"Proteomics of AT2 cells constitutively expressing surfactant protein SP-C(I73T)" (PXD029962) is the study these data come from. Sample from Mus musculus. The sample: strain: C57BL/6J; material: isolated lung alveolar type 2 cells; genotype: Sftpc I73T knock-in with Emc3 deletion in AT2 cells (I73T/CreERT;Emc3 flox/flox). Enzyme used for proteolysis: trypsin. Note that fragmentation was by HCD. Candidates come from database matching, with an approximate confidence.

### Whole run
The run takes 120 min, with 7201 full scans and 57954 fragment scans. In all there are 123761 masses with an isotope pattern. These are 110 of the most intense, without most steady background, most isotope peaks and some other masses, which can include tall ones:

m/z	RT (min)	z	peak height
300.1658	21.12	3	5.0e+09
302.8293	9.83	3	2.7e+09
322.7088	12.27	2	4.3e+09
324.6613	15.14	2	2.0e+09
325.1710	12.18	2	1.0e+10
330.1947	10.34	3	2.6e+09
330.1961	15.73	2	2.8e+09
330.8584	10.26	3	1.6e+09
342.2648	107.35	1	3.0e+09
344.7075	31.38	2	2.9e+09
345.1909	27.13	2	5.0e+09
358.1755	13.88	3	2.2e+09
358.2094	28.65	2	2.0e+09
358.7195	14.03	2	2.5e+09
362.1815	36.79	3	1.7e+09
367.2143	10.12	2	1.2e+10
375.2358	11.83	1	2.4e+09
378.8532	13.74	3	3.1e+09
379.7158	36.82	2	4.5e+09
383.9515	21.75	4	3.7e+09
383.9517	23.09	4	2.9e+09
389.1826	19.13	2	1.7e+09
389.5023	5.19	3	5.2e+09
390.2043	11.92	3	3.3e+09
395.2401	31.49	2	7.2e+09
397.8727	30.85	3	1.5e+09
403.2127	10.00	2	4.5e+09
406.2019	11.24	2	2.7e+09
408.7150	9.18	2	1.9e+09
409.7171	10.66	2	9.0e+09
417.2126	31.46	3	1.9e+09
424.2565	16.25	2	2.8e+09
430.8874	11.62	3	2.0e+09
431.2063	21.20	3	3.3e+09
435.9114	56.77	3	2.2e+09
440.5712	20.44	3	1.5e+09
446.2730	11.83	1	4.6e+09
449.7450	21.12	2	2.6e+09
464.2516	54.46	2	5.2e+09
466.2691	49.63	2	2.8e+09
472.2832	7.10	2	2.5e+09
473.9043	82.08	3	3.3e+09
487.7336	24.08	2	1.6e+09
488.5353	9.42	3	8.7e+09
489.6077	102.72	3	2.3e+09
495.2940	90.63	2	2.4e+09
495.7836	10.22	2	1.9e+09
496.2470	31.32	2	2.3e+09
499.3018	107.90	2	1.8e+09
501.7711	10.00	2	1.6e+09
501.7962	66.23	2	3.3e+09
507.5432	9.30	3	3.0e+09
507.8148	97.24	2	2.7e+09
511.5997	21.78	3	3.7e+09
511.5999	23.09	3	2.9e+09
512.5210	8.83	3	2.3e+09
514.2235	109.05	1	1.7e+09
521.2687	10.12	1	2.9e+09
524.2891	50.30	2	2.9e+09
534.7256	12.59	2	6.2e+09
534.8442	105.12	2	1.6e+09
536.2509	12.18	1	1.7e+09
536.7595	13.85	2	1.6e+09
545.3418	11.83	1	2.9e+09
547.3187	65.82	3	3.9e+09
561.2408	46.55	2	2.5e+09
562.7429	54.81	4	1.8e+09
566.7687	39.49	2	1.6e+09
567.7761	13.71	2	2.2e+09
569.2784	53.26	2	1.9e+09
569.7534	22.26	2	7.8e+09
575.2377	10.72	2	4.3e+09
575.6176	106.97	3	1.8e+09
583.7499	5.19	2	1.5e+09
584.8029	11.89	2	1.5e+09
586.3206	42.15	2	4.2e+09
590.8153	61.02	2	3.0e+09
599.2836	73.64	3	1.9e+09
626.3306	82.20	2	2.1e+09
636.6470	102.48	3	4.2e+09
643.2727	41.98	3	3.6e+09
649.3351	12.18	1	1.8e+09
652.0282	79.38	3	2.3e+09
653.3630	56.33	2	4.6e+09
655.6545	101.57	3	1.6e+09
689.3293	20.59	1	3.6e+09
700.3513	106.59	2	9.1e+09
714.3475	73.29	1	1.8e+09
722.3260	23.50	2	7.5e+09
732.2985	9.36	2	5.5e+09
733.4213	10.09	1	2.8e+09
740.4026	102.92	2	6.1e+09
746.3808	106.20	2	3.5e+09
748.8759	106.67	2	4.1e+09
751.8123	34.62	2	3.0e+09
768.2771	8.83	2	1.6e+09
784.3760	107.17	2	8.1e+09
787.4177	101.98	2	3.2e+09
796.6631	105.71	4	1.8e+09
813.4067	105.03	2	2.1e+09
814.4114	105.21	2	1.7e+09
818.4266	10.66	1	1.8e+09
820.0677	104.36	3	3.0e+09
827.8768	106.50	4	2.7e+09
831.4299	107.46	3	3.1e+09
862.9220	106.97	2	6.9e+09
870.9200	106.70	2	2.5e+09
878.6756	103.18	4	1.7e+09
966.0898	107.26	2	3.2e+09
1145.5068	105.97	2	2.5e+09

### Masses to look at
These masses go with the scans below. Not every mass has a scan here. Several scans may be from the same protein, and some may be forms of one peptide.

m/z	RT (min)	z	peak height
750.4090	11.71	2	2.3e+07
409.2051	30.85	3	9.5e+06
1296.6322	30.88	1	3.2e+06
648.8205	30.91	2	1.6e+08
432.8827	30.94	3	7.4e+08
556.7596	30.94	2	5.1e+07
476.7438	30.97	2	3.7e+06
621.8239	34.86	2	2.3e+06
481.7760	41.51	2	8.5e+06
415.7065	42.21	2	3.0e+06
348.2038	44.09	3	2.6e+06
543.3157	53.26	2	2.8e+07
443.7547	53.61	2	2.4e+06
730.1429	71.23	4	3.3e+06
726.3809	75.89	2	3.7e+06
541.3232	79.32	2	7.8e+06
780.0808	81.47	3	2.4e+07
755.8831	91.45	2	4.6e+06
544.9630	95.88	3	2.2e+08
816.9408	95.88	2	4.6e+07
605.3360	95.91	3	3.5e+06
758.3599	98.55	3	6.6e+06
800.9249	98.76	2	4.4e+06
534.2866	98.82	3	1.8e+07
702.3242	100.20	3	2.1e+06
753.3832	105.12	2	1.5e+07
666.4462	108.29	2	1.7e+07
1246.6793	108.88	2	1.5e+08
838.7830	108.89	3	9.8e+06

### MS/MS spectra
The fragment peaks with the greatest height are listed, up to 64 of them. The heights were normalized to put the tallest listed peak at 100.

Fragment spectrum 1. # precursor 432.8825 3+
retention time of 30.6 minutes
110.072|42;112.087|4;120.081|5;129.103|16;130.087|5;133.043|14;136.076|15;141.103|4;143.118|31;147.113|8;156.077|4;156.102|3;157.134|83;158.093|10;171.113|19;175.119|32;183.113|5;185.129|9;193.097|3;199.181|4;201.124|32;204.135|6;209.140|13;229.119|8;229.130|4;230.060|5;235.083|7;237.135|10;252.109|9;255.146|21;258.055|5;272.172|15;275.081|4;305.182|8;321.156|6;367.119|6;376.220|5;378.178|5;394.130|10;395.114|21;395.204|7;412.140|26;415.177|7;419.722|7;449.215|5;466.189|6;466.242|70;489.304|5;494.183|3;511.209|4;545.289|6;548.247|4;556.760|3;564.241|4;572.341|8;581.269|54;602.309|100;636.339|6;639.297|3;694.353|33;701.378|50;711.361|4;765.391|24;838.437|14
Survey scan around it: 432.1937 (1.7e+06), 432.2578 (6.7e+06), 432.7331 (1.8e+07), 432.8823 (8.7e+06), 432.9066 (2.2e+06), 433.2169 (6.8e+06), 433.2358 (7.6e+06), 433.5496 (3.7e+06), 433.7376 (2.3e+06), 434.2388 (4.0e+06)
Peaks accounted for: 110.072: immonium H, 112.087: immonium R-NH3, 133.043: immonium C(cam), 143.118: GL-CO internal, 157.134: a2, 158.093: y1-NH3, 171.113: GL internal, 175.119: y1, 185.129: b2, 209.140: HV-CO internal, 237.135: HV internal, 252.109: NH internal, 255.146: y2-NH3, 272.172: y2, 275.081: C(cam)N internal, 412.140: C(cam)NH internal, 415.177: y3-NH3, 419.722: y7^2, 511.209: C(cam)NHV internal, 545.289: y4, 548.247: y9-NH3^2, 556.760: y9^2, 602.309: y5, 701.378: y6, 838.437: y7
Best candidate: AIC(cam)NHVGLC(cam)PR
Match probability: 99%
Alternatives: none in contention

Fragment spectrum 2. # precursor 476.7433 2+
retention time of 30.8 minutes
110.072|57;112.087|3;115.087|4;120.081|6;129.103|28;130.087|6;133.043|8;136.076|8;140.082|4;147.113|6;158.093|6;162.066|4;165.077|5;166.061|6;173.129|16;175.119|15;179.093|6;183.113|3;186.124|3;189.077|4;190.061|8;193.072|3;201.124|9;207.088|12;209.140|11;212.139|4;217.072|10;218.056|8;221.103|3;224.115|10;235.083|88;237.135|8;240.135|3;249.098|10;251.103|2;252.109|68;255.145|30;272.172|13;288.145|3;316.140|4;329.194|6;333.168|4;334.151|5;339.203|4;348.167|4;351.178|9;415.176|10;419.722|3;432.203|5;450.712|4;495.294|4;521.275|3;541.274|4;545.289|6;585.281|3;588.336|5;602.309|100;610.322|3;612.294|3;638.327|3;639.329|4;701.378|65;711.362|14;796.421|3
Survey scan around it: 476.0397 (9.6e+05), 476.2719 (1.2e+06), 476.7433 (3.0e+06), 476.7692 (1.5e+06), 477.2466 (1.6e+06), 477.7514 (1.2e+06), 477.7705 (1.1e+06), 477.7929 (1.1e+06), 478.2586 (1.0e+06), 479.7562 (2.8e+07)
Relative to scan 1, the neutral mass is about 344.15 Da lighter. The two peak together, so the shorter may have broken off the longer in the ion source. Recurring here: that scan's y1, y2, y4, y5, y6 and y7^2.
Peaks accounted for: 110.072: immonium H, 112.087: immonium R-NH3, 133.043: immonium C(cam), 158.093: y1-NH3, 175.119: y1, 209.140: HV-CO internal, 224.115: a2, 235.083: b2-NH3, 237.135: HV internal, 252.109: b2, 255.145: y2-NH3, 272.172: y2, 333.168: b3-H2O, 334.151: b3-NH3, 351.178: b3, 415.176: y3-NH3, 419.722: y7^2, 432.203: y3, 545.289: y4, 585.281: y5-NH3, 602.309: y5, 701.378: y6
Best candidate: NHVGLC(cam)PR
Match probability: 99%
Alternatives: none in contention

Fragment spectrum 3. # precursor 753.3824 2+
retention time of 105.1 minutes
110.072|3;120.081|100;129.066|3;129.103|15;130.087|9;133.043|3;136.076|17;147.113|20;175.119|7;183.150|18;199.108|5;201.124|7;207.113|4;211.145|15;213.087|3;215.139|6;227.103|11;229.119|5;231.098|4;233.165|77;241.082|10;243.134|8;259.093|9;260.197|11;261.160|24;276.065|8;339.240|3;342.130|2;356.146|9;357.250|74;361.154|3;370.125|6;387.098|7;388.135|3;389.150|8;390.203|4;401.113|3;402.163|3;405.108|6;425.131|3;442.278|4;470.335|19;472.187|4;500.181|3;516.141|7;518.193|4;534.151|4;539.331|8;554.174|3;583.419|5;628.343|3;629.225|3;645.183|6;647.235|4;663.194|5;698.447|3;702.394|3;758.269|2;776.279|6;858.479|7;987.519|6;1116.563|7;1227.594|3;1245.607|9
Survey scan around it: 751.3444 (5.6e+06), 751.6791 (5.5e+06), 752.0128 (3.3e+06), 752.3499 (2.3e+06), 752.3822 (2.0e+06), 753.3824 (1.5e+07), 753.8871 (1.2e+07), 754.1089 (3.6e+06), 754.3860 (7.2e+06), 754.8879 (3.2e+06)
Peaks accounted for: 120.081: immonium F, 129.103: y1-H2O, 130.087: y1-NH3, 133.043: immonium C(cam), 147.113: y1, 183.150: LP-CO internal, 201.124: DI-CO internal, 211.145: LP internal, 215.139: LE-CO internal, 229.119: DI internal, 231.098: EQ(deam)-CO internal, 233.165: a2, 241.082: EQ(deam)-H2O internal, 243.134: LE internal, 259.093: EQ(deam) internal, 260.197: y2, 261.160: b2, 276.065: C(cam)D internal, 339.240: y3-H2O, 357.250: y3, 370.125: EQ(deam)E-H2O internal, 387.098: EC(cam)D-H2O internal, 388.135: EQ(deam)E internal, 389.150: C(cam)DI internal, 390.203: b3, 405.108: EC(cam)D internal, 470.335: y4, 518.193: EC(cam)DI internal, 534.151: Q(deam)EC(cam)D internal, 583.419: y5, 698.447: y6, 858.479: y7, 987.519: y8, 1116.563: y9, 1227.594: y10-H2O, 1245.607: y10
Best candidate: FLEQ(deam)EC(cam)DILPLK
Match probability: 99%
Alternatives: none in contention

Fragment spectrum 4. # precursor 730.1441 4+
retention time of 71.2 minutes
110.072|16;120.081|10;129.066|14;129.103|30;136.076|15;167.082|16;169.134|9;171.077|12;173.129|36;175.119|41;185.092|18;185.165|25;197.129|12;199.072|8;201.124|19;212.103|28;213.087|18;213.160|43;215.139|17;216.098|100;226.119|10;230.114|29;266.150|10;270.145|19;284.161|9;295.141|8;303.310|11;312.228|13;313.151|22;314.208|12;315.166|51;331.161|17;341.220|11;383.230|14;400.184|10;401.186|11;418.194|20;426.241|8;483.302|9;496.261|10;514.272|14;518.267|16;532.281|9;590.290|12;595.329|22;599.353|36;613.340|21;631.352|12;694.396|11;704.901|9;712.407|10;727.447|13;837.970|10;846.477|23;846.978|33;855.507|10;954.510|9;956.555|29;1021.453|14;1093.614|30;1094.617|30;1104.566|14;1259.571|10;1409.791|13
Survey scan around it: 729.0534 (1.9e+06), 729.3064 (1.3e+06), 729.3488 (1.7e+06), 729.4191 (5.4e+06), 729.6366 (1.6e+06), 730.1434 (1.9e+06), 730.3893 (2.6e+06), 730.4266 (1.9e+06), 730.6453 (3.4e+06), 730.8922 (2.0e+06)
Peaks accounted for: 110.072: immonium H, 175.119: y1, 199.072: b2-NH3, 216.098: b2, 266.150: PSV-H2O internal, 284.161: PSV internal, 295.141: PNT-H2O internal, 313.151: PNT internal, 315.166: b3, 599.353: y5, 704.901: y12^2, 727.447: y6, 837.970: y15-NH3^2, 846.477: y15^2, 846.978: y15^2 isotope, 855.507: y7, 954.510: y17^2, 956.555: y8, 1093.614: y9, 1094.617: y9 isotope
Best candidate: TNVINGPNTVTDPSVTTLHTQKPVLDR
Match probability: 90%
Alternatives: none in contention

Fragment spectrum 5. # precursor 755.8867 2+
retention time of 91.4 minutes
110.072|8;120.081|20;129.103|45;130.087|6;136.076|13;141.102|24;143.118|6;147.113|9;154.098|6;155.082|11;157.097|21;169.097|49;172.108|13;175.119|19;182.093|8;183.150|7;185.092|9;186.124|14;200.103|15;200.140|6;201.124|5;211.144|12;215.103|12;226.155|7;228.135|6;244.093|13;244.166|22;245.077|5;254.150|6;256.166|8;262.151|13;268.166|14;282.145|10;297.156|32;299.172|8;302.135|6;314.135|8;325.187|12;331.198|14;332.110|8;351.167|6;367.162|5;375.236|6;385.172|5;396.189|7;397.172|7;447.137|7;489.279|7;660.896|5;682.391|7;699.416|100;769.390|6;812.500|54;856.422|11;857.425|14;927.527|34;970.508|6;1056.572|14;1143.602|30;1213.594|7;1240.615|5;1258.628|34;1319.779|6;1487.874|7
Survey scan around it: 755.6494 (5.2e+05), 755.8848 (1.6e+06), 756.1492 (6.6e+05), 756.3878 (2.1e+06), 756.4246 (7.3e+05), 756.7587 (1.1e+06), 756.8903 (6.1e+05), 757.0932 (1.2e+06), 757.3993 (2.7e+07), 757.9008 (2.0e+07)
Peaks accounted for: 120.081: immonium F, 129.103: y1-H2O, 130.087: y1-NH3, 147.113: y1, 172.108: a2, 182.093: b2-H2O, 200.103: b2, 226.155: y2-H2O, 244.166: y2, 282.145: b3-NH3, 299.172: b3, 331.198: y3, 396.189: b4-H2O, 397.172: b4-NH3, 769.390: y7, 856.422: y8
Best candidate: QAVDQISSGFFSPK
Match probability: 99%
Alternatives: none in contention

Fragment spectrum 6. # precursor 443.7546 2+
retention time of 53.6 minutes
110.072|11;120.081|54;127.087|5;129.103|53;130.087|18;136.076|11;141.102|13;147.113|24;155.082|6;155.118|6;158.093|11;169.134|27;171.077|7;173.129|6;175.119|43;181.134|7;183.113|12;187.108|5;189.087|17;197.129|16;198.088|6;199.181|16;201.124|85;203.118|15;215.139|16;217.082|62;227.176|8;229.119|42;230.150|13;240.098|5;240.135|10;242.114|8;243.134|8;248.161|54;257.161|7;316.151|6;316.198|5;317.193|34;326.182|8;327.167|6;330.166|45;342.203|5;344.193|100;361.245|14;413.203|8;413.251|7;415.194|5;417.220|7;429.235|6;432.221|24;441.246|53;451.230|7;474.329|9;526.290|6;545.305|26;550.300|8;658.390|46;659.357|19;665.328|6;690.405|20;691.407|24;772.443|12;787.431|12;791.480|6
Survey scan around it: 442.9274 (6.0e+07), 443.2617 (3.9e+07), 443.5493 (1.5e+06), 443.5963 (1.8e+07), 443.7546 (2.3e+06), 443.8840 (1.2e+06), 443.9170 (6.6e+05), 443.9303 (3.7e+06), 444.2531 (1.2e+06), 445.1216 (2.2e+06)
Peaks accounted for: 158.093: y1-NH3, 175.119: y1, 201.124: a2, 229.119: b2, 317.193: y3, 342.203: b3, 415.194: y4-NH3, 432.221: y4, 545.305: y5, 658.390: y6, 787.431: y7
Best candidate: VELLDAAR
Match probability: 99%
Alternatives: none in contention

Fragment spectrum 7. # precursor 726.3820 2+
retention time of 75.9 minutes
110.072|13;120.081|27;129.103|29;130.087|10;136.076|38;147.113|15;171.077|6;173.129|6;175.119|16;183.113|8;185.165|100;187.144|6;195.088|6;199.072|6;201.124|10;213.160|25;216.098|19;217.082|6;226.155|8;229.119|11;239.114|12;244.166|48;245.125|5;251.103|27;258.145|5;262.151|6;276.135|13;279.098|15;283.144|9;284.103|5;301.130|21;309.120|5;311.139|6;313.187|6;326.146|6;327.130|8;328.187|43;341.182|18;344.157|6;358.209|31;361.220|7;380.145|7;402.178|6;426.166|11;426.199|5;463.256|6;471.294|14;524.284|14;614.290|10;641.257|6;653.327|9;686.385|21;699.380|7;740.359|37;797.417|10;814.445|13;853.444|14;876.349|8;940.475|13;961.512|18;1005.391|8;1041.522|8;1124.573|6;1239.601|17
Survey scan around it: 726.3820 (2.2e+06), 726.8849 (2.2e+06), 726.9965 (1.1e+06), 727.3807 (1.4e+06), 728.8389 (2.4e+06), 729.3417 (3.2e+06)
Peaks accounted for: 120.081: immonium F, 129.103: y1-H2O, 130.087: y1-NH3, 136.076: immonium Y, 147.113: y1, 185.165: a2, 201.124: ID-CO internal, 213.160: b2, 216.098: QS internal, 226.155: y2-H2O, 229.119: ID internal, 244.166: y2, 251.103: DY-CO internal, 276.135: FQ internal, 279.098: DY internal, 283.144: YF-CO internal, 311.139: YF internal, 326.146: QSQ-H2O internal, 328.187: b3, 341.182: y3-NH3, 344.157: QSQ internal, 358.209: y3, 426.166: DYF internal, 471.294: y4, 686.385: y6, 797.417: y7-NH3, 814.445: y7, 961.512: y8, 1124.573: y9, 1239.601: y10
Best candidate: VIDYFQSQINPK
Match probability: 99%
Alternatives: none in contention

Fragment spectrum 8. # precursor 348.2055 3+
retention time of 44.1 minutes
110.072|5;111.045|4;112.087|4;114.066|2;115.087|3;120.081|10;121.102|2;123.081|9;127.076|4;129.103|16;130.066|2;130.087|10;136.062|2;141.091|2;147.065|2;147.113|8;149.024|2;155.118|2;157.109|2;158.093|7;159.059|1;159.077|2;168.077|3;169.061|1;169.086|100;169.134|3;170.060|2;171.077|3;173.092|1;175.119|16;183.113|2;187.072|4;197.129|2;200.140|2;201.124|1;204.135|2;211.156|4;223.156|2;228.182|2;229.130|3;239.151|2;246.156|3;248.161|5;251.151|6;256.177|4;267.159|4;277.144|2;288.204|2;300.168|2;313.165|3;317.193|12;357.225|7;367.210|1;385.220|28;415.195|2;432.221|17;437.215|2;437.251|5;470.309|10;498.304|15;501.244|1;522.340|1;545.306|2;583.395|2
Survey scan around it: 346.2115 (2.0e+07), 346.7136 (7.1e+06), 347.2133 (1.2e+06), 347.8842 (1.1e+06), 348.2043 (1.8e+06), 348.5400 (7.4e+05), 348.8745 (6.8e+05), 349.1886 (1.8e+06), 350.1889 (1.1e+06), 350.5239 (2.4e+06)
Compared with scan 6, this peptide measures about 156.10 Da heavier. Recurring here: that scan's y1, y3, y4 and y5. Shifted by that mass: scan 6's b2 to 385.220 (b3 here), b3 to 498.304 (b4 here).
Peaks accounted for: 112.087: immonium R-NH3, 157.109: y1-H2O, 158.093: y1-NH3, 175.119: y1, 228.182: a2, 229.130: y2-NH3, 239.151: b2-NH3, 246.156: y2, 256.177: b2, 300.168: y3-NH3, 317.193: y3, 357.225: a3, 367.210: b3-H2O, 385.220: b3, 415.195: y4-NH3, 432.221: y4, 470.309: a4, 498.304: b4, 545.306: y5
Best candidate: RVELLDAAR
Match probability: 99%
Alternatives: none in contention

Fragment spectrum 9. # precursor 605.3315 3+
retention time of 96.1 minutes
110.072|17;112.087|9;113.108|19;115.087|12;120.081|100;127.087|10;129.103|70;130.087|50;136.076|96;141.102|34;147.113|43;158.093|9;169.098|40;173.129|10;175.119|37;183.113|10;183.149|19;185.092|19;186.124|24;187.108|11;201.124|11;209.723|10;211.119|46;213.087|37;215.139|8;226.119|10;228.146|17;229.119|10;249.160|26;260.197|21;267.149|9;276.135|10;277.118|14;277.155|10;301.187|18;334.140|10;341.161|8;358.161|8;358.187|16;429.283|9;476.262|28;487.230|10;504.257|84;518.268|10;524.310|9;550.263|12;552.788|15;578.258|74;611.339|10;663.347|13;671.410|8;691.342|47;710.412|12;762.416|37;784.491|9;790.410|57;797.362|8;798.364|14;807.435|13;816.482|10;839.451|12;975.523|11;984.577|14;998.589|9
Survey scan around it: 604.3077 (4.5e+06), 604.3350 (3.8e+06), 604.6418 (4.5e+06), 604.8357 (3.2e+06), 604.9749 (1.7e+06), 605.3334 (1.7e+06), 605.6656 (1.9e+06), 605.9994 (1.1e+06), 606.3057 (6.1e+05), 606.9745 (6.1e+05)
Peaks accounted for: 112.087: immonium R-NH3, 129.103: y1-H2O, 130.087: y1-NH3, 136.076: immonium Y, 147.113: y1, 260.197: y2, 524.310: y4, 550.263: a4, 552.788: b8^2, 578.258: b4, 611.339: y5, 663.347: a5, 691.342: b5, 710.412: y6, 762.416: a6, 790.410: b6, 839.451: y7, 975.523: b7
Best candidate: RYEEIVK(cam)EVSTYIK
Match probability: 90%
Alternatives: none in contention

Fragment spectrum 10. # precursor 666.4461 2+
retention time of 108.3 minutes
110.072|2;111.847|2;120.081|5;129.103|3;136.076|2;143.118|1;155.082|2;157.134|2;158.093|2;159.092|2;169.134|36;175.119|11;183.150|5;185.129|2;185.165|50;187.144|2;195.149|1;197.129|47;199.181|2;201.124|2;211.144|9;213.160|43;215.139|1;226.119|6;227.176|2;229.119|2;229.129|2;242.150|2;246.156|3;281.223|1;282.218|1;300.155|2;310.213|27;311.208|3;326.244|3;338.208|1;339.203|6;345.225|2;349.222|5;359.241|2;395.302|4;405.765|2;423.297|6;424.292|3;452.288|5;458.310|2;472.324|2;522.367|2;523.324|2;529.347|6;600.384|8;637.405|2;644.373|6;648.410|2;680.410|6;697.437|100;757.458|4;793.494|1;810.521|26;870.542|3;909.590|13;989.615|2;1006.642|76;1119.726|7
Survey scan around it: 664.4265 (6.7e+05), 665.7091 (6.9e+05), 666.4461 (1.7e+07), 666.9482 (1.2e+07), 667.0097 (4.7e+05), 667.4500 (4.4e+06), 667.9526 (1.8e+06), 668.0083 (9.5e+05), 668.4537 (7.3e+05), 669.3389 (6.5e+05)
Peaks accounted for: 155.082: PG internal, 157.134: AL-CO internal, 158.093: y1-NH3, 169.134: PV-CO internal, 175.119: y1, 183.150: LP-CO internal, 185.129: AL internal, 185.165: a2, 195.149: b2-H2O, 197.129: PV internal, 199.181: LL-CO internal, 211.144: LP internal, 213.160: b2, 226.119: PGA internal, 227.176: LL internal, 229.129: y2-NH3, 242.150: GAL internal, 246.156: y2, 310.213: VLP internal, 326.244: b3, 339.203: LPGA internal, 349.222: y7^2, 359.241: y3, 395.302: a4, 405.765: y8^2, 423.297: b4, 452.288: PGALL internal, 472.324: y4, 522.367: b5, 523.324: PGALLA internal, 600.384: y6, 680.410: y7-NH3, 697.437: y7, 793.494: y8-NH3, 810.521: y8, 909.590: y9, 989.615: y10-NH3, 1006.642: y10, 1119.726: y11
Best candidate: LVLPVLPGALLAR
Match probability: 98%
Alternatives: none in contention

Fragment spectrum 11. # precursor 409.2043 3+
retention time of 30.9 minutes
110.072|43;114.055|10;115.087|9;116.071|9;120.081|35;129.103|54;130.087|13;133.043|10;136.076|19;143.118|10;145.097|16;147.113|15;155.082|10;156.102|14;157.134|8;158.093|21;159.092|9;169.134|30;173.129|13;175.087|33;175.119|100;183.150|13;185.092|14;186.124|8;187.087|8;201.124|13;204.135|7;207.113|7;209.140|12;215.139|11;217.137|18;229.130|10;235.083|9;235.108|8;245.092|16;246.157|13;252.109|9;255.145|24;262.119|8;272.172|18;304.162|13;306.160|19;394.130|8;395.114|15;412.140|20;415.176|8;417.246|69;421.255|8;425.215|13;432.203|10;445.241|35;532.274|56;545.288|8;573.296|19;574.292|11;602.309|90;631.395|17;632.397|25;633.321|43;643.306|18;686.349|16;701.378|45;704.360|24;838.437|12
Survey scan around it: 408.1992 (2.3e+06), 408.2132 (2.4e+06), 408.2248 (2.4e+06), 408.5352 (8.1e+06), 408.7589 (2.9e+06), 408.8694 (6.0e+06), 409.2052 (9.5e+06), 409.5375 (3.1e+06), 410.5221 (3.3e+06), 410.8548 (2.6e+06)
Relative to scan 1, this peptide measures about 71.03 Da lighter. Recurring here: that scan's y1, y2, y4, y5, y6 and y7.
Peaks accounted for: 110.072: immonium H, 133.043: immonium C(cam), 158.093: y1-NH3, 175.119: y1, 255.145: y2-NH3, 272.172: y2, 412.140: C(cam)NH internal, 415.176: y3-NH3, 432.203: y3, 545.288: y4, 602.309: y5, 701.378: y6, 838.437: y7
Best candidate: IC(cam)NHVGLC(cam)PR
Match probability: 99%
Alternatives: none in contention

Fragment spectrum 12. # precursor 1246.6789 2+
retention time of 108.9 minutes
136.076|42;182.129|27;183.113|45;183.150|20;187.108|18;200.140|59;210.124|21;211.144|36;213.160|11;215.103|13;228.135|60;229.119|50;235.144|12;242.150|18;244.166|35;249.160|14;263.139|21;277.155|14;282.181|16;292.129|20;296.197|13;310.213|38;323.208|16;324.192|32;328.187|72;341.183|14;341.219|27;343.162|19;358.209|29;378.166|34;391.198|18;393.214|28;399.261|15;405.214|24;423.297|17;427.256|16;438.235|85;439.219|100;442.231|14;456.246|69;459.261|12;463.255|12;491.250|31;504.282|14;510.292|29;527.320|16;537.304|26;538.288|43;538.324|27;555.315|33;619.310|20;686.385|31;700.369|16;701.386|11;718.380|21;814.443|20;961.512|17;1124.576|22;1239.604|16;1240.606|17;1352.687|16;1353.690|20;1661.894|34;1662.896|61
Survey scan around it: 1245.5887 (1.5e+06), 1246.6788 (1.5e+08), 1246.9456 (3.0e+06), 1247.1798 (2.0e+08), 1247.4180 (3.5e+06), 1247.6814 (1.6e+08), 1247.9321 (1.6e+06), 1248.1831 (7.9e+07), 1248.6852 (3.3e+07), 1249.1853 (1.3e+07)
Against scan 7, the neutral mass is about 1040.59 Da heavier. Shared peaks include scan 7's y2, y3, y6, y7, y8, y9 and y10.
Peaks accounted for: 136.076: immonium Y, 183.150: LP-CO internal, 187.108: DV-CO internal, 200.140: a2, 210.124: b2-H2O, 211.144: LP internal, 213.160: VL internal, 215.103: DV internal, 228.135: b2, 229.119: LD internal, 235.144: VY-CO internal, 242.150: QI internal, 244.166: y2, 249.160: YL-CO internal, 263.139: VY internal, 277.155: YL internal, 310.213: PLV internal, 323.208: b3-H2O, 324.192: b3-NH3, 328.187: VLD internal, 341.183: y3-NH3, 341.219: b3, 358.209: y3, 378.166: DVY internal, 423.297: LPLV internal, 427.256: VLDV internal, 438.235: b4-H2O, 439.219: b4-NH3, 456.246: b4, 491.250: LDVY internal, 527.320: a5, 537.304: b5-H2O, 538.288: b5-NH3, 538.324: PLVID internal, 555.315: b5, 686.385: y6, 700.369: b6-H2O, 701.386: PLVIDY internal, 718.380: b6, 814.443: y7, 961.512: y8, 1124.576: y9, 1239.604: y10, 1240.606: y10 isotope, 1352.687: y11, 1353.690: y11 isotope, 1661.894: y14, 1662.896: y14 isotope
Best candidate: QVLDVYLPLVIDYFQSQINPK
Match probability: 99%
Alternatives: none in contention

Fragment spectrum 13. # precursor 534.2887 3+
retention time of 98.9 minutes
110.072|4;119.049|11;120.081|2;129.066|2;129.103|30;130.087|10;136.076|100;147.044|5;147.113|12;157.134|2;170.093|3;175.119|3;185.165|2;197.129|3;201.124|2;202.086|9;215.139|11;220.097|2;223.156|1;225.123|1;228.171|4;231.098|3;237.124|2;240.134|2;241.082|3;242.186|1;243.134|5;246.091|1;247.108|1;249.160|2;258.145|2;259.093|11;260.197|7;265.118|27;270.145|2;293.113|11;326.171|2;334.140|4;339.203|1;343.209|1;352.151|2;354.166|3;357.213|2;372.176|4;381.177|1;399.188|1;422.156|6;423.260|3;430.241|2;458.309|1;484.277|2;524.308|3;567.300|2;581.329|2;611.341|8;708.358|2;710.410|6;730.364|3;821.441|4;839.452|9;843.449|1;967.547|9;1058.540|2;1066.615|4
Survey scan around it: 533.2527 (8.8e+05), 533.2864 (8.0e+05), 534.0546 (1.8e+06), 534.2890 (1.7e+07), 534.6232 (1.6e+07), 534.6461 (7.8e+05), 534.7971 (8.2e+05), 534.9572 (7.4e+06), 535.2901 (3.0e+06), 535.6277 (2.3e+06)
Relative to scan 9, the neutral mass is about 213.13 Da lighter. Shared peaks include scan 9's y1, y2, y4, y5, y6 and y7.
Peaks accounted for: 129.103: y1-H2O, 130.087: y1-NH3, 136.076: immonium Y, 147.113: y1, 215.139: EI-CO internal, 225.123: EI-H2O internal, 228.171: VK internal, 231.098: EE-CO internal, 240.134: KE-H2O internal, 241.082: EE-H2O internal, 242.186: y2-H2O, 243.134: EI internal, 258.145: KE internal, 259.093: EE internal, 260.197: y2, 265.118: a2, 293.113: b2, 334.140: STY-H2O internal, 339.203: VKE-H2O internal, 352.151: STY internal, 354.166: EEI-H2O internal, 357.213: VKE internal, 372.176: EEI internal, 422.156: b3, 423.260: y3, 484.277: y8^2, 524.308: y4, 611.341: y5, 710.410: y6, 821.441: y7-H2O, 839.452: y7, 967.547: y8, 1066.615: y9
Best candidate: YEEIVKEVSTYIK
Match probability: 99%
Alternatives: none in contention

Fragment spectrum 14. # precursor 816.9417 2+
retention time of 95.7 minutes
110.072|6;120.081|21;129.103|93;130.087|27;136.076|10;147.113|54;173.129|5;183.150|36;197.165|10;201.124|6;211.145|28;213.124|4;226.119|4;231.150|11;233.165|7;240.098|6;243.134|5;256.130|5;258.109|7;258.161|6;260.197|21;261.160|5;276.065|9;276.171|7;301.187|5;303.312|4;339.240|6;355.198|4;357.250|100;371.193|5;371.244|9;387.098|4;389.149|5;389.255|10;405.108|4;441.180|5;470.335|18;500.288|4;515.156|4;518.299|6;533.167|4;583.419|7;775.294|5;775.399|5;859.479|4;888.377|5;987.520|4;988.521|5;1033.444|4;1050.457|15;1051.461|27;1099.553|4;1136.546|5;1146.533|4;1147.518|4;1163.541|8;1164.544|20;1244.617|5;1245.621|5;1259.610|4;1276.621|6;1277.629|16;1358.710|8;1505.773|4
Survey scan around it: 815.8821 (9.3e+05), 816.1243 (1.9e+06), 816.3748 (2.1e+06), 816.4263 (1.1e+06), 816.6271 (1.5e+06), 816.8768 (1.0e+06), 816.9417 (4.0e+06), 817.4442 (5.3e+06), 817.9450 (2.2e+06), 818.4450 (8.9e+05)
Relative to scan 3, the neutral mass is about 127.12 Da heavier. Shared peaks include scan 3's y1, y2, y3, y4, y5 and y8.
Peaks accounted for: 120.081: immonium F, 129.103: y1-H2O, 130.087: y1-NH3, 147.113: y1, 183.150: LP-CO internal, 211.145: LP internal, 233.165: FL-CO internal, 240.098: EQ-H2O internal, 243.134: LE internal, 258.109: EQ internal, 258.161: b2-H2O, 260.197: y2, 261.160: FL internal, 276.065: C(cam)D internal, 276.171: b2, 339.240: y3-H2O, 357.250: y3, 371.193: LEQ internal, 371.244: b3-H2O, 387.098: EC(cam)D-H2O internal, 389.149: C(cam)DI internal, 389.255: b3, 405.108: EC(cam)D internal, 470.335: y4, 500.288: b4-H2O, 518.299: b4, 533.167: QEC(cam)D internal, 583.419: y5, 775.399: b6, 987.520: y8, 1050.457: b8, 1163.541: b9, 1244.617: y10, 1245.621: y10 isotope, 1259.610: b10-NH3, 1276.621: b10
Best candidate: KFLEQEC(cam)DILPLK
Match probability: 99%
Alternatives: none in contention

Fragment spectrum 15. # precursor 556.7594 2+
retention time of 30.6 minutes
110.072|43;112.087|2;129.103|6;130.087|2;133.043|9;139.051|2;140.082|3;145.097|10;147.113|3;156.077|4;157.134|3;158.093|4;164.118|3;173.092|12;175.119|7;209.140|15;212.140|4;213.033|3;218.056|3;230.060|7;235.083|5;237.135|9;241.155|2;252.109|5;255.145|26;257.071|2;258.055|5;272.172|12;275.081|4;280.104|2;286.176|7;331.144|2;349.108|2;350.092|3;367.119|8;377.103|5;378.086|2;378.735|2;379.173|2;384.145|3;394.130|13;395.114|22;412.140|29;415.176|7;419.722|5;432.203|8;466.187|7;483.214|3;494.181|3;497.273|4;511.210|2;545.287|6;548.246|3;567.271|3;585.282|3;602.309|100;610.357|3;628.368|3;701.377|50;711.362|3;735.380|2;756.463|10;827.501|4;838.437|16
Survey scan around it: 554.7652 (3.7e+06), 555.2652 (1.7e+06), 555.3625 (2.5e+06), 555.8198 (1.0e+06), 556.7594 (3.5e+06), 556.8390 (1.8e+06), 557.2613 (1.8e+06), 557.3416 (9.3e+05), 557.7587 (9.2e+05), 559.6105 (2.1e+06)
Against scan 11, this peptide measures about 113.09 Da lighter. Recurring here: scan 11's y1, y2, y3, y4, y5, y6 and y7.
Peaks accounted for: 110.072: immonium H, 112.087: immonium R-NH3, 133.043: a1, 158.093: y1-NH3, 175.119: y1, 209.140: HV-CO internal, 237.135: HV internal, 252.109: NH internal, 255.145: y2-NH3, 257.071: b2-H2O, 258.055: b2-NH3, 272.172: y2, 275.081: b2, 331.144: GLC(cam) internal, 384.145: a3, 394.130: b3-H2O, 395.114: b3-NH3, 412.140: b3, 415.176: y3-NH3, 419.722: y7^2, 432.203: y3, 483.214: a4, 494.181: b4-NH3, 511.210: b4, 545.287: y4, 548.246: parent-NH3^2, 585.282: y5-NH3, 602.309: y5, 701.377: y6, 838.437: y7
Best candidate: C(cam)NHVGLC(cam)PR
Match probability: 99%
Alternatives: none in contention

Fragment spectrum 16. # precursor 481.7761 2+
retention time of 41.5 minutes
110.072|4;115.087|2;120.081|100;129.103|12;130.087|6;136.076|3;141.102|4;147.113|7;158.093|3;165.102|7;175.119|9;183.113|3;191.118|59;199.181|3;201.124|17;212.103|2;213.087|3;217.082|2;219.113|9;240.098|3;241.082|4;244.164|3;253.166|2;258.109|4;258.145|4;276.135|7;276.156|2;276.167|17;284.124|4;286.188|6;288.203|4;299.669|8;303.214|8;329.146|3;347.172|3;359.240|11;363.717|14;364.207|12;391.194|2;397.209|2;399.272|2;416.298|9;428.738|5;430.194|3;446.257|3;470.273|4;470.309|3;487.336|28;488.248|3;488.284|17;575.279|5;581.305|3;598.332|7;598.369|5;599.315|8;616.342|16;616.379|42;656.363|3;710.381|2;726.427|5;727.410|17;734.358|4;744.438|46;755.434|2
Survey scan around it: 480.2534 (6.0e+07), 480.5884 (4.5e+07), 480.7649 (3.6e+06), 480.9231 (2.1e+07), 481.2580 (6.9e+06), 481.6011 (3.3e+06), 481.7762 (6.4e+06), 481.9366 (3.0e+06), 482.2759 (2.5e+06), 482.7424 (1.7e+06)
Peaks accounted for: 120.081: immonium F, 129.103: y1-H2O, 130.087: y1-NH3, 147.113: y1, 191.118: a2, 219.113: b2, 240.098: QE-H2O internal, 258.109: QE internal, 276.135: FQ internal, 286.188: y2-NH3, 303.214: y2, 329.146: QEA internal, 347.172: b3, 363.717: y6-H2O^2, 364.207: y6-NH3^2, 399.272: y3-NH3, 416.298: y3, 446.257: y7^2, 470.273: EAIR internal, 470.309: y4-NH3, 487.336: y4, 598.369: y5-H2O, 616.379: y5, 726.427: y6-H2O, 727.410: y6-NH3, 744.438: y6
Best candidate: AFQEAIRK
Match probability: 99%
Alternatives: none in contention

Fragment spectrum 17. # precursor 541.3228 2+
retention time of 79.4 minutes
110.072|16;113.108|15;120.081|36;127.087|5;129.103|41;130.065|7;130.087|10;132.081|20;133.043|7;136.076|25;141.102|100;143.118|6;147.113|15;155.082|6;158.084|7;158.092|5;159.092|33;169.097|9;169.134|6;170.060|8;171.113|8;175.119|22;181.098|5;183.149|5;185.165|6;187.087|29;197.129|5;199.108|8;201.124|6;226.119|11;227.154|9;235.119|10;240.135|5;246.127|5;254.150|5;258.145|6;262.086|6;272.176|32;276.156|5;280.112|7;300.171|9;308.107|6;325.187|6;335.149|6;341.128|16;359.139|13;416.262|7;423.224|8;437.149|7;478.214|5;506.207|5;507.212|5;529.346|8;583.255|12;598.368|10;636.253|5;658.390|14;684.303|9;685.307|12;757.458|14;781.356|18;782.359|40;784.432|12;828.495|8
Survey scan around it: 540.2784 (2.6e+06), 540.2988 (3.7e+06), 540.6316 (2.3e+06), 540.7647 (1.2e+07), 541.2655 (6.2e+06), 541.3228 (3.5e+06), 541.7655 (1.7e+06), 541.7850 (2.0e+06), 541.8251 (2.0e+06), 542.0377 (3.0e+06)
Peaks accounted for: 129.103: a2, 158.092: y1-NH3, 175.119: y1, 254.150: b3, 325.187: b4, 416.262: y4, 529.346: y5, 658.390: y6, 757.458: y7, 828.495: y8
Best candidate: VGPAVELALGR
Match probability: 99%
Alternatives: none in contention
Probably co-isolated: LWPTC(cam)FEK/2 at m/z 540.76, with 147.113: y1, 276.156: y2, 300.171: b2, 423.224: y3, 583.255: y4, 684.303: y5, 781.356: y6

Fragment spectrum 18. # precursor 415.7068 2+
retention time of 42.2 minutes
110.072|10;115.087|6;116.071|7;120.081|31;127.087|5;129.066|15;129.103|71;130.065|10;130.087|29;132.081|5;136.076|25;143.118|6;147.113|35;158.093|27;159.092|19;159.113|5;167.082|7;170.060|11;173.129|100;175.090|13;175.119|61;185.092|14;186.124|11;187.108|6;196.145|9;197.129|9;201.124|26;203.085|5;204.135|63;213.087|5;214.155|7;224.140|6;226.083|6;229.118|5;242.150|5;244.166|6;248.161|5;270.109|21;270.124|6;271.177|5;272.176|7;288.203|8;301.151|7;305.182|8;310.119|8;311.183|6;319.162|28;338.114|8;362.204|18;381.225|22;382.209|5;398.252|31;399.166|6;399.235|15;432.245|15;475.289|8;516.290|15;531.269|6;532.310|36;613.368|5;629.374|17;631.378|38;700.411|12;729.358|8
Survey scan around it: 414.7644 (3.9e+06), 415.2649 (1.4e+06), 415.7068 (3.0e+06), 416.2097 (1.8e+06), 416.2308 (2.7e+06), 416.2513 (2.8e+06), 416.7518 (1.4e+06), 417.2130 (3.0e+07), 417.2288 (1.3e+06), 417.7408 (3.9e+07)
Peaks accounted for: 129.103: y1-H2O, 130.087: y1-NH3, 147.113: y1, 159.092: immonium W, 185.092: a2, 186.124: y2-H2O, 187.108: y2-NH3, 204.135: y2, 213.087: b2, 301.151: y3-H2O, 319.162: y3, 399.166: b3, 432.245: y4, 729.358: y6-H2O
Best candidate: T(-h2o)EWLDGK
Match probability: 55%
Alternatives: TE(-h2o)WLDGK, probability 30%

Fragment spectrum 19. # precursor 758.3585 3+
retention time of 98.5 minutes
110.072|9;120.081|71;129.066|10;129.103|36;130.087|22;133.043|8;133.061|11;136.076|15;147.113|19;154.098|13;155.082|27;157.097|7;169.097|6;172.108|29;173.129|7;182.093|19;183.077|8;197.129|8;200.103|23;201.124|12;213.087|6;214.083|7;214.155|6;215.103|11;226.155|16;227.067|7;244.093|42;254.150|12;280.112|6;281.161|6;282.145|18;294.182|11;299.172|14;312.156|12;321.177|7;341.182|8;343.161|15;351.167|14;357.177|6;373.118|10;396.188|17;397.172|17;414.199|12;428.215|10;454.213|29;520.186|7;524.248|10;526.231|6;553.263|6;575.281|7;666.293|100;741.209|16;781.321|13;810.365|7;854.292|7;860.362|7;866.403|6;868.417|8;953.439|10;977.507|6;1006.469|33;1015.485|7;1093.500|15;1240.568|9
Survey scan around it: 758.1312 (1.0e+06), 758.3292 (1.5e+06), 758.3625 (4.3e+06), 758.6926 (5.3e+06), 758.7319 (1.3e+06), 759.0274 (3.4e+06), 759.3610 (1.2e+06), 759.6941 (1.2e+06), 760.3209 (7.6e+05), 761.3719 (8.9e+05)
Compared with scan 5, the neutral mass is about 762.29 Da heavier. The peaks in common include scan 5's b2, b3 and y1. Shifted by that mass: scan 5's y2 to 1006.469 (y8 here), y3 to 1093.500 (y9 here).
Peaks accounted for: 120.081: immonium F, 129.103: y1-H2O, 130.087: y1-NH3, 133.043: immonium C(cam), 147.113: y1, 172.108: a2, 173.129: IS-CO internal, 182.093: b2-H2O, 183.077: b2-NH3, 200.103: b2, 201.124: IS internal, 213.087: DP internal, 215.103: VD internal, 226.155: PK internal, 244.093: DQ internal, 281.161: b3-H2O, 282.145: b3-NH3, 294.182: y2, 299.172: b3, 341.182: PKD internal, 343.161: VDQ internal, 357.177: DQI internal, 373.118: PDC(cam) internal, 396.188: b4-H2O, 397.172: b4-NH3, 414.199: b4, 428.215: SPKD internal, 454.213: y3, 520.186: PDC(cam)F internal, 524.248: b5-H2O, 553.263: PKDPD internal, 666.293: y5, 781.321: y6, 866.403: y15^2, 868.417: b9-H2O, 1006.469: y8, 1015.485: b10-H2O, 1093.500: y9, 1240.568: y10
Best candidate: QAVDQISSGFFSPKDPDC(cam)FK
Match probability: 99%
Alternatives: none in contention

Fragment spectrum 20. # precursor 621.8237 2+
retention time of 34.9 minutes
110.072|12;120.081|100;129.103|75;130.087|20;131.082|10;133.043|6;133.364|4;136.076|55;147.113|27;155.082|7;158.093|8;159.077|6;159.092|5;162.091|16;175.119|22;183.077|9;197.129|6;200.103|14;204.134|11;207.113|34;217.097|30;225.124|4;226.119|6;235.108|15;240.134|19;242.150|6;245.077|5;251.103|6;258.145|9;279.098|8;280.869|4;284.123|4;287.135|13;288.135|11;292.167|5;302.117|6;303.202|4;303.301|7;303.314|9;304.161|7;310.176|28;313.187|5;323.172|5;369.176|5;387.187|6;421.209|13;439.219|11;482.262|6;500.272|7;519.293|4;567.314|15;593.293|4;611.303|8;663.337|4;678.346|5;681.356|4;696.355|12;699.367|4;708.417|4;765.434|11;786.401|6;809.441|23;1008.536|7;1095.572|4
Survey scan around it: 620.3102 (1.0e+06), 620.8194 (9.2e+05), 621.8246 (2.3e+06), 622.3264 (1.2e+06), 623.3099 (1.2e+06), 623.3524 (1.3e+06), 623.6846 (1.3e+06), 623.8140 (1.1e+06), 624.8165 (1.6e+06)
Peaks accounted for: 120.081: immonium F, 129.103: y1-H2O, 130.087: y1-NH3, 131.082: SA-CO internal, 136.076: immonium Y, 147.113: y1, 159.077: SA internal, 200.103: AQ internal, 207.113: a2, 217.097: b2-H2O, 235.108: b2, 240.134: EK-H2O internal, 242.150: QL internal, 258.145: EK internal, 287.135: SAQ internal, 288.135: b3-H2O, 292.167: y2-H2O, 310.176: y2, 313.187: AQL internal, 369.176: EKE-H2O internal, 387.187: EKE internal, 421.209: y3-H2O, 439.219: y3, 500.272: LEKE internal, 567.314: y4, 678.346: y5-H2O, 696.355: y5, 809.441: y6, 1008.536: y8, 1095.572: y9
Best candidate: FSAQLEKEYK
Match probability: 99%
Alternatives: none in contention

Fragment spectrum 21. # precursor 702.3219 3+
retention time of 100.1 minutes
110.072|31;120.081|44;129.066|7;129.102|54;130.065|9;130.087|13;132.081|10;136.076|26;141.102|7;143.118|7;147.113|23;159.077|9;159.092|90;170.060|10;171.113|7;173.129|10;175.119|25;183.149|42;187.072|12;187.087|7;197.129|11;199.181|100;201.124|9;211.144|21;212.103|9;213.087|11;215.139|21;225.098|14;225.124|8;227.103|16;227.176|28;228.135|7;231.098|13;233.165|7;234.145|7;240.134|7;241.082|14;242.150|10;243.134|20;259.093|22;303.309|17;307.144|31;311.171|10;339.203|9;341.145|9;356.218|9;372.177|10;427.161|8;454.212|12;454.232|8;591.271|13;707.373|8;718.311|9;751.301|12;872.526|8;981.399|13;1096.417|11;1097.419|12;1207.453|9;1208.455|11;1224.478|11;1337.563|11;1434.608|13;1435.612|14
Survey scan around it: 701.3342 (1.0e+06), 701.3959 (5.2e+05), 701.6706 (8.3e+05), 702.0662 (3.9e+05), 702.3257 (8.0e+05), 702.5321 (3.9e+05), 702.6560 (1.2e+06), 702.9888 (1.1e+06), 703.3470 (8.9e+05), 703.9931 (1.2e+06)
Peaks accounted for: 110.072: immonium H, 120.081: immonium F, 129.102: y1-H2O, 130.087: y1-NH3, 147.113: y1, 159.092: immonium W, 183.149: PL-CO internal, 199.181: a2, 211.144: PL internal, 213.087: TE-H2O internal, 215.139: IE-CO internal, 225.124: IE-H2O internal, 227.176: b2, 231.098: TE internal, 241.082: EE-H2O internal, 242.150: LQ internal, 243.134: IE internal, 259.093: EE internal, 307.144: y2, 339.203: PLQ internal, 356.218: b3, 372.177: IEE internal, 454.212: y3, 454.232: PLQD internal, 591.271: y4, 751.301: y5, 981.399: y7, 1096.417: y8, 1097.419: y8 isotope, 1207.453: y9-NH3, 1208.455: y9-NH3 isotope, 1224.478: y9, 1337.563: y10, 1434.608: y11, 1435.612: y11 isotope
Best candidate: LIEEWPLQDTEC(cam)HFC(cam)K
Match probability: 99%
Alternatives: none in contention

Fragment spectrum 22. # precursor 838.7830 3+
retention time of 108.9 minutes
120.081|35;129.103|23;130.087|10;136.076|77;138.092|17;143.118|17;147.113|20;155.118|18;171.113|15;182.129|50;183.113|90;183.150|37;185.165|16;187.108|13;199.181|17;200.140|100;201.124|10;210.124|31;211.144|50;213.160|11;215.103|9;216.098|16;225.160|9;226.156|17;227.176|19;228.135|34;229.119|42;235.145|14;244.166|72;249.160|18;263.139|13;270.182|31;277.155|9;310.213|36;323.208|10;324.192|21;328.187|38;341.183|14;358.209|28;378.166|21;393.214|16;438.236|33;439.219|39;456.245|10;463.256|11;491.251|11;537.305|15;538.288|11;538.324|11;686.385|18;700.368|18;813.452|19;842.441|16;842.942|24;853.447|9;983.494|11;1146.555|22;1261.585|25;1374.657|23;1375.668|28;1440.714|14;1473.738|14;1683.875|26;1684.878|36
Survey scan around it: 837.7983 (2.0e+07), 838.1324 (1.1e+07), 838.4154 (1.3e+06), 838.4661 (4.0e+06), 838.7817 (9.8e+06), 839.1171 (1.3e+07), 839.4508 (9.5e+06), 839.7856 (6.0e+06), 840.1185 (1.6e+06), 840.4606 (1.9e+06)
Peaks accounted for: no assignments
Best candidate: none found

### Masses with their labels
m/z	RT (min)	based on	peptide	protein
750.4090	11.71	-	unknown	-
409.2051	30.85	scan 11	IC(cam)NHVGLC(cam)PR	Sftpb
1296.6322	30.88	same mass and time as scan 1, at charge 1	AIC(cam)NHVGLC(cam)PR	Sftpb
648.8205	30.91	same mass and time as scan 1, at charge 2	AIC(cam)NHVGLC(cam)PR	Sftpb
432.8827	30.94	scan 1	AIC(cam)NHVGLC(cam)PR	Sftpb
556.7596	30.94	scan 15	C(cam)NHVGLC(cam)PR	Sftpb
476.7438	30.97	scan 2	NHVGLC(cam)PR	Sftpb
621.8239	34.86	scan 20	FSAQLEKEYK	Pygb
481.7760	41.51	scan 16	AFQEAIRK	Sftpb
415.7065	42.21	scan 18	T(-h2o)EWLDGK (site uncertain)	Ppia
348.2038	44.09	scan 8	RVELLDAAR	Renbp
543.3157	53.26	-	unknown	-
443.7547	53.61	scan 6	VELLDAAR	Renbp
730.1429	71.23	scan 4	TNVINGPNTVTDPSVTTLHTQKPVLDR	Rsph3a (or a close relative)
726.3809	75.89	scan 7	VIDYFQSQINPK	Sftpb
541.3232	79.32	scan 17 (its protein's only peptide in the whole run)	VGPAVELALGR	Npr1 (rests on one peptide)
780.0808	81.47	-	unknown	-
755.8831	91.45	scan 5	QAVDQISSGFFSPK	Pygb
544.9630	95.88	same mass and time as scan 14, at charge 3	KFLEQEC(cam)DILPLK	Sftpb
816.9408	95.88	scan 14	KFLEQEC(cam)DILPLK	Sftpb
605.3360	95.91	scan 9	RYEEIVK(cam)EVSTYIK	Eef1a1
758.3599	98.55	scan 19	QAVDQISSGFFSPKDPDC(cam)FK	Pygb
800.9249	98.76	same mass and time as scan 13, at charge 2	YEEIVKEVSTYIK	Eef1a1
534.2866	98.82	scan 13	YEEIVKEVSTYIK	Eef1a1
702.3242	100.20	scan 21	LIEEWPLQDTEC(cam)HFC(cam)K	Sftpb
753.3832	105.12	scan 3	FLEQ(deam)EC(cam)DILPLK	Sftpb
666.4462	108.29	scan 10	LVLPVLPGALLAR	Sftpb
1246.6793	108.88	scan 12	QVLDVYLPLVIDYFQSQINPK	Sftpb
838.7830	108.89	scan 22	unknown	-

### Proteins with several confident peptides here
- Scans 1, 2, 3, 7, 10, 11, 12, 14, 15, 16 and 21: 11 peptides of Pulmonary surfactant-associated protein B (Sftpb, P50405). These scans cover residues 86-105, 113-144, 167-179 and 284-299 of its 377 residues.
- Scans 5, 19 and 20: 3 peptides of Glycogen phosphorylase, brain form (Pygb, Q8CI94). These scans cover residues 546-555 and 741-760 of its 843 residues.
- Scans 6 and 8: 2 peptides of N-acylglucosamine 2-epimerase (Renbp, P82343). These scans cover residues 77-85 of its 419 residues.
- Scans 9 and 13: 2 peptides of Elongation factor 1-alpha 1 (Eef1a1, P10126). These scans cover residues 166-179 of its 462 residues.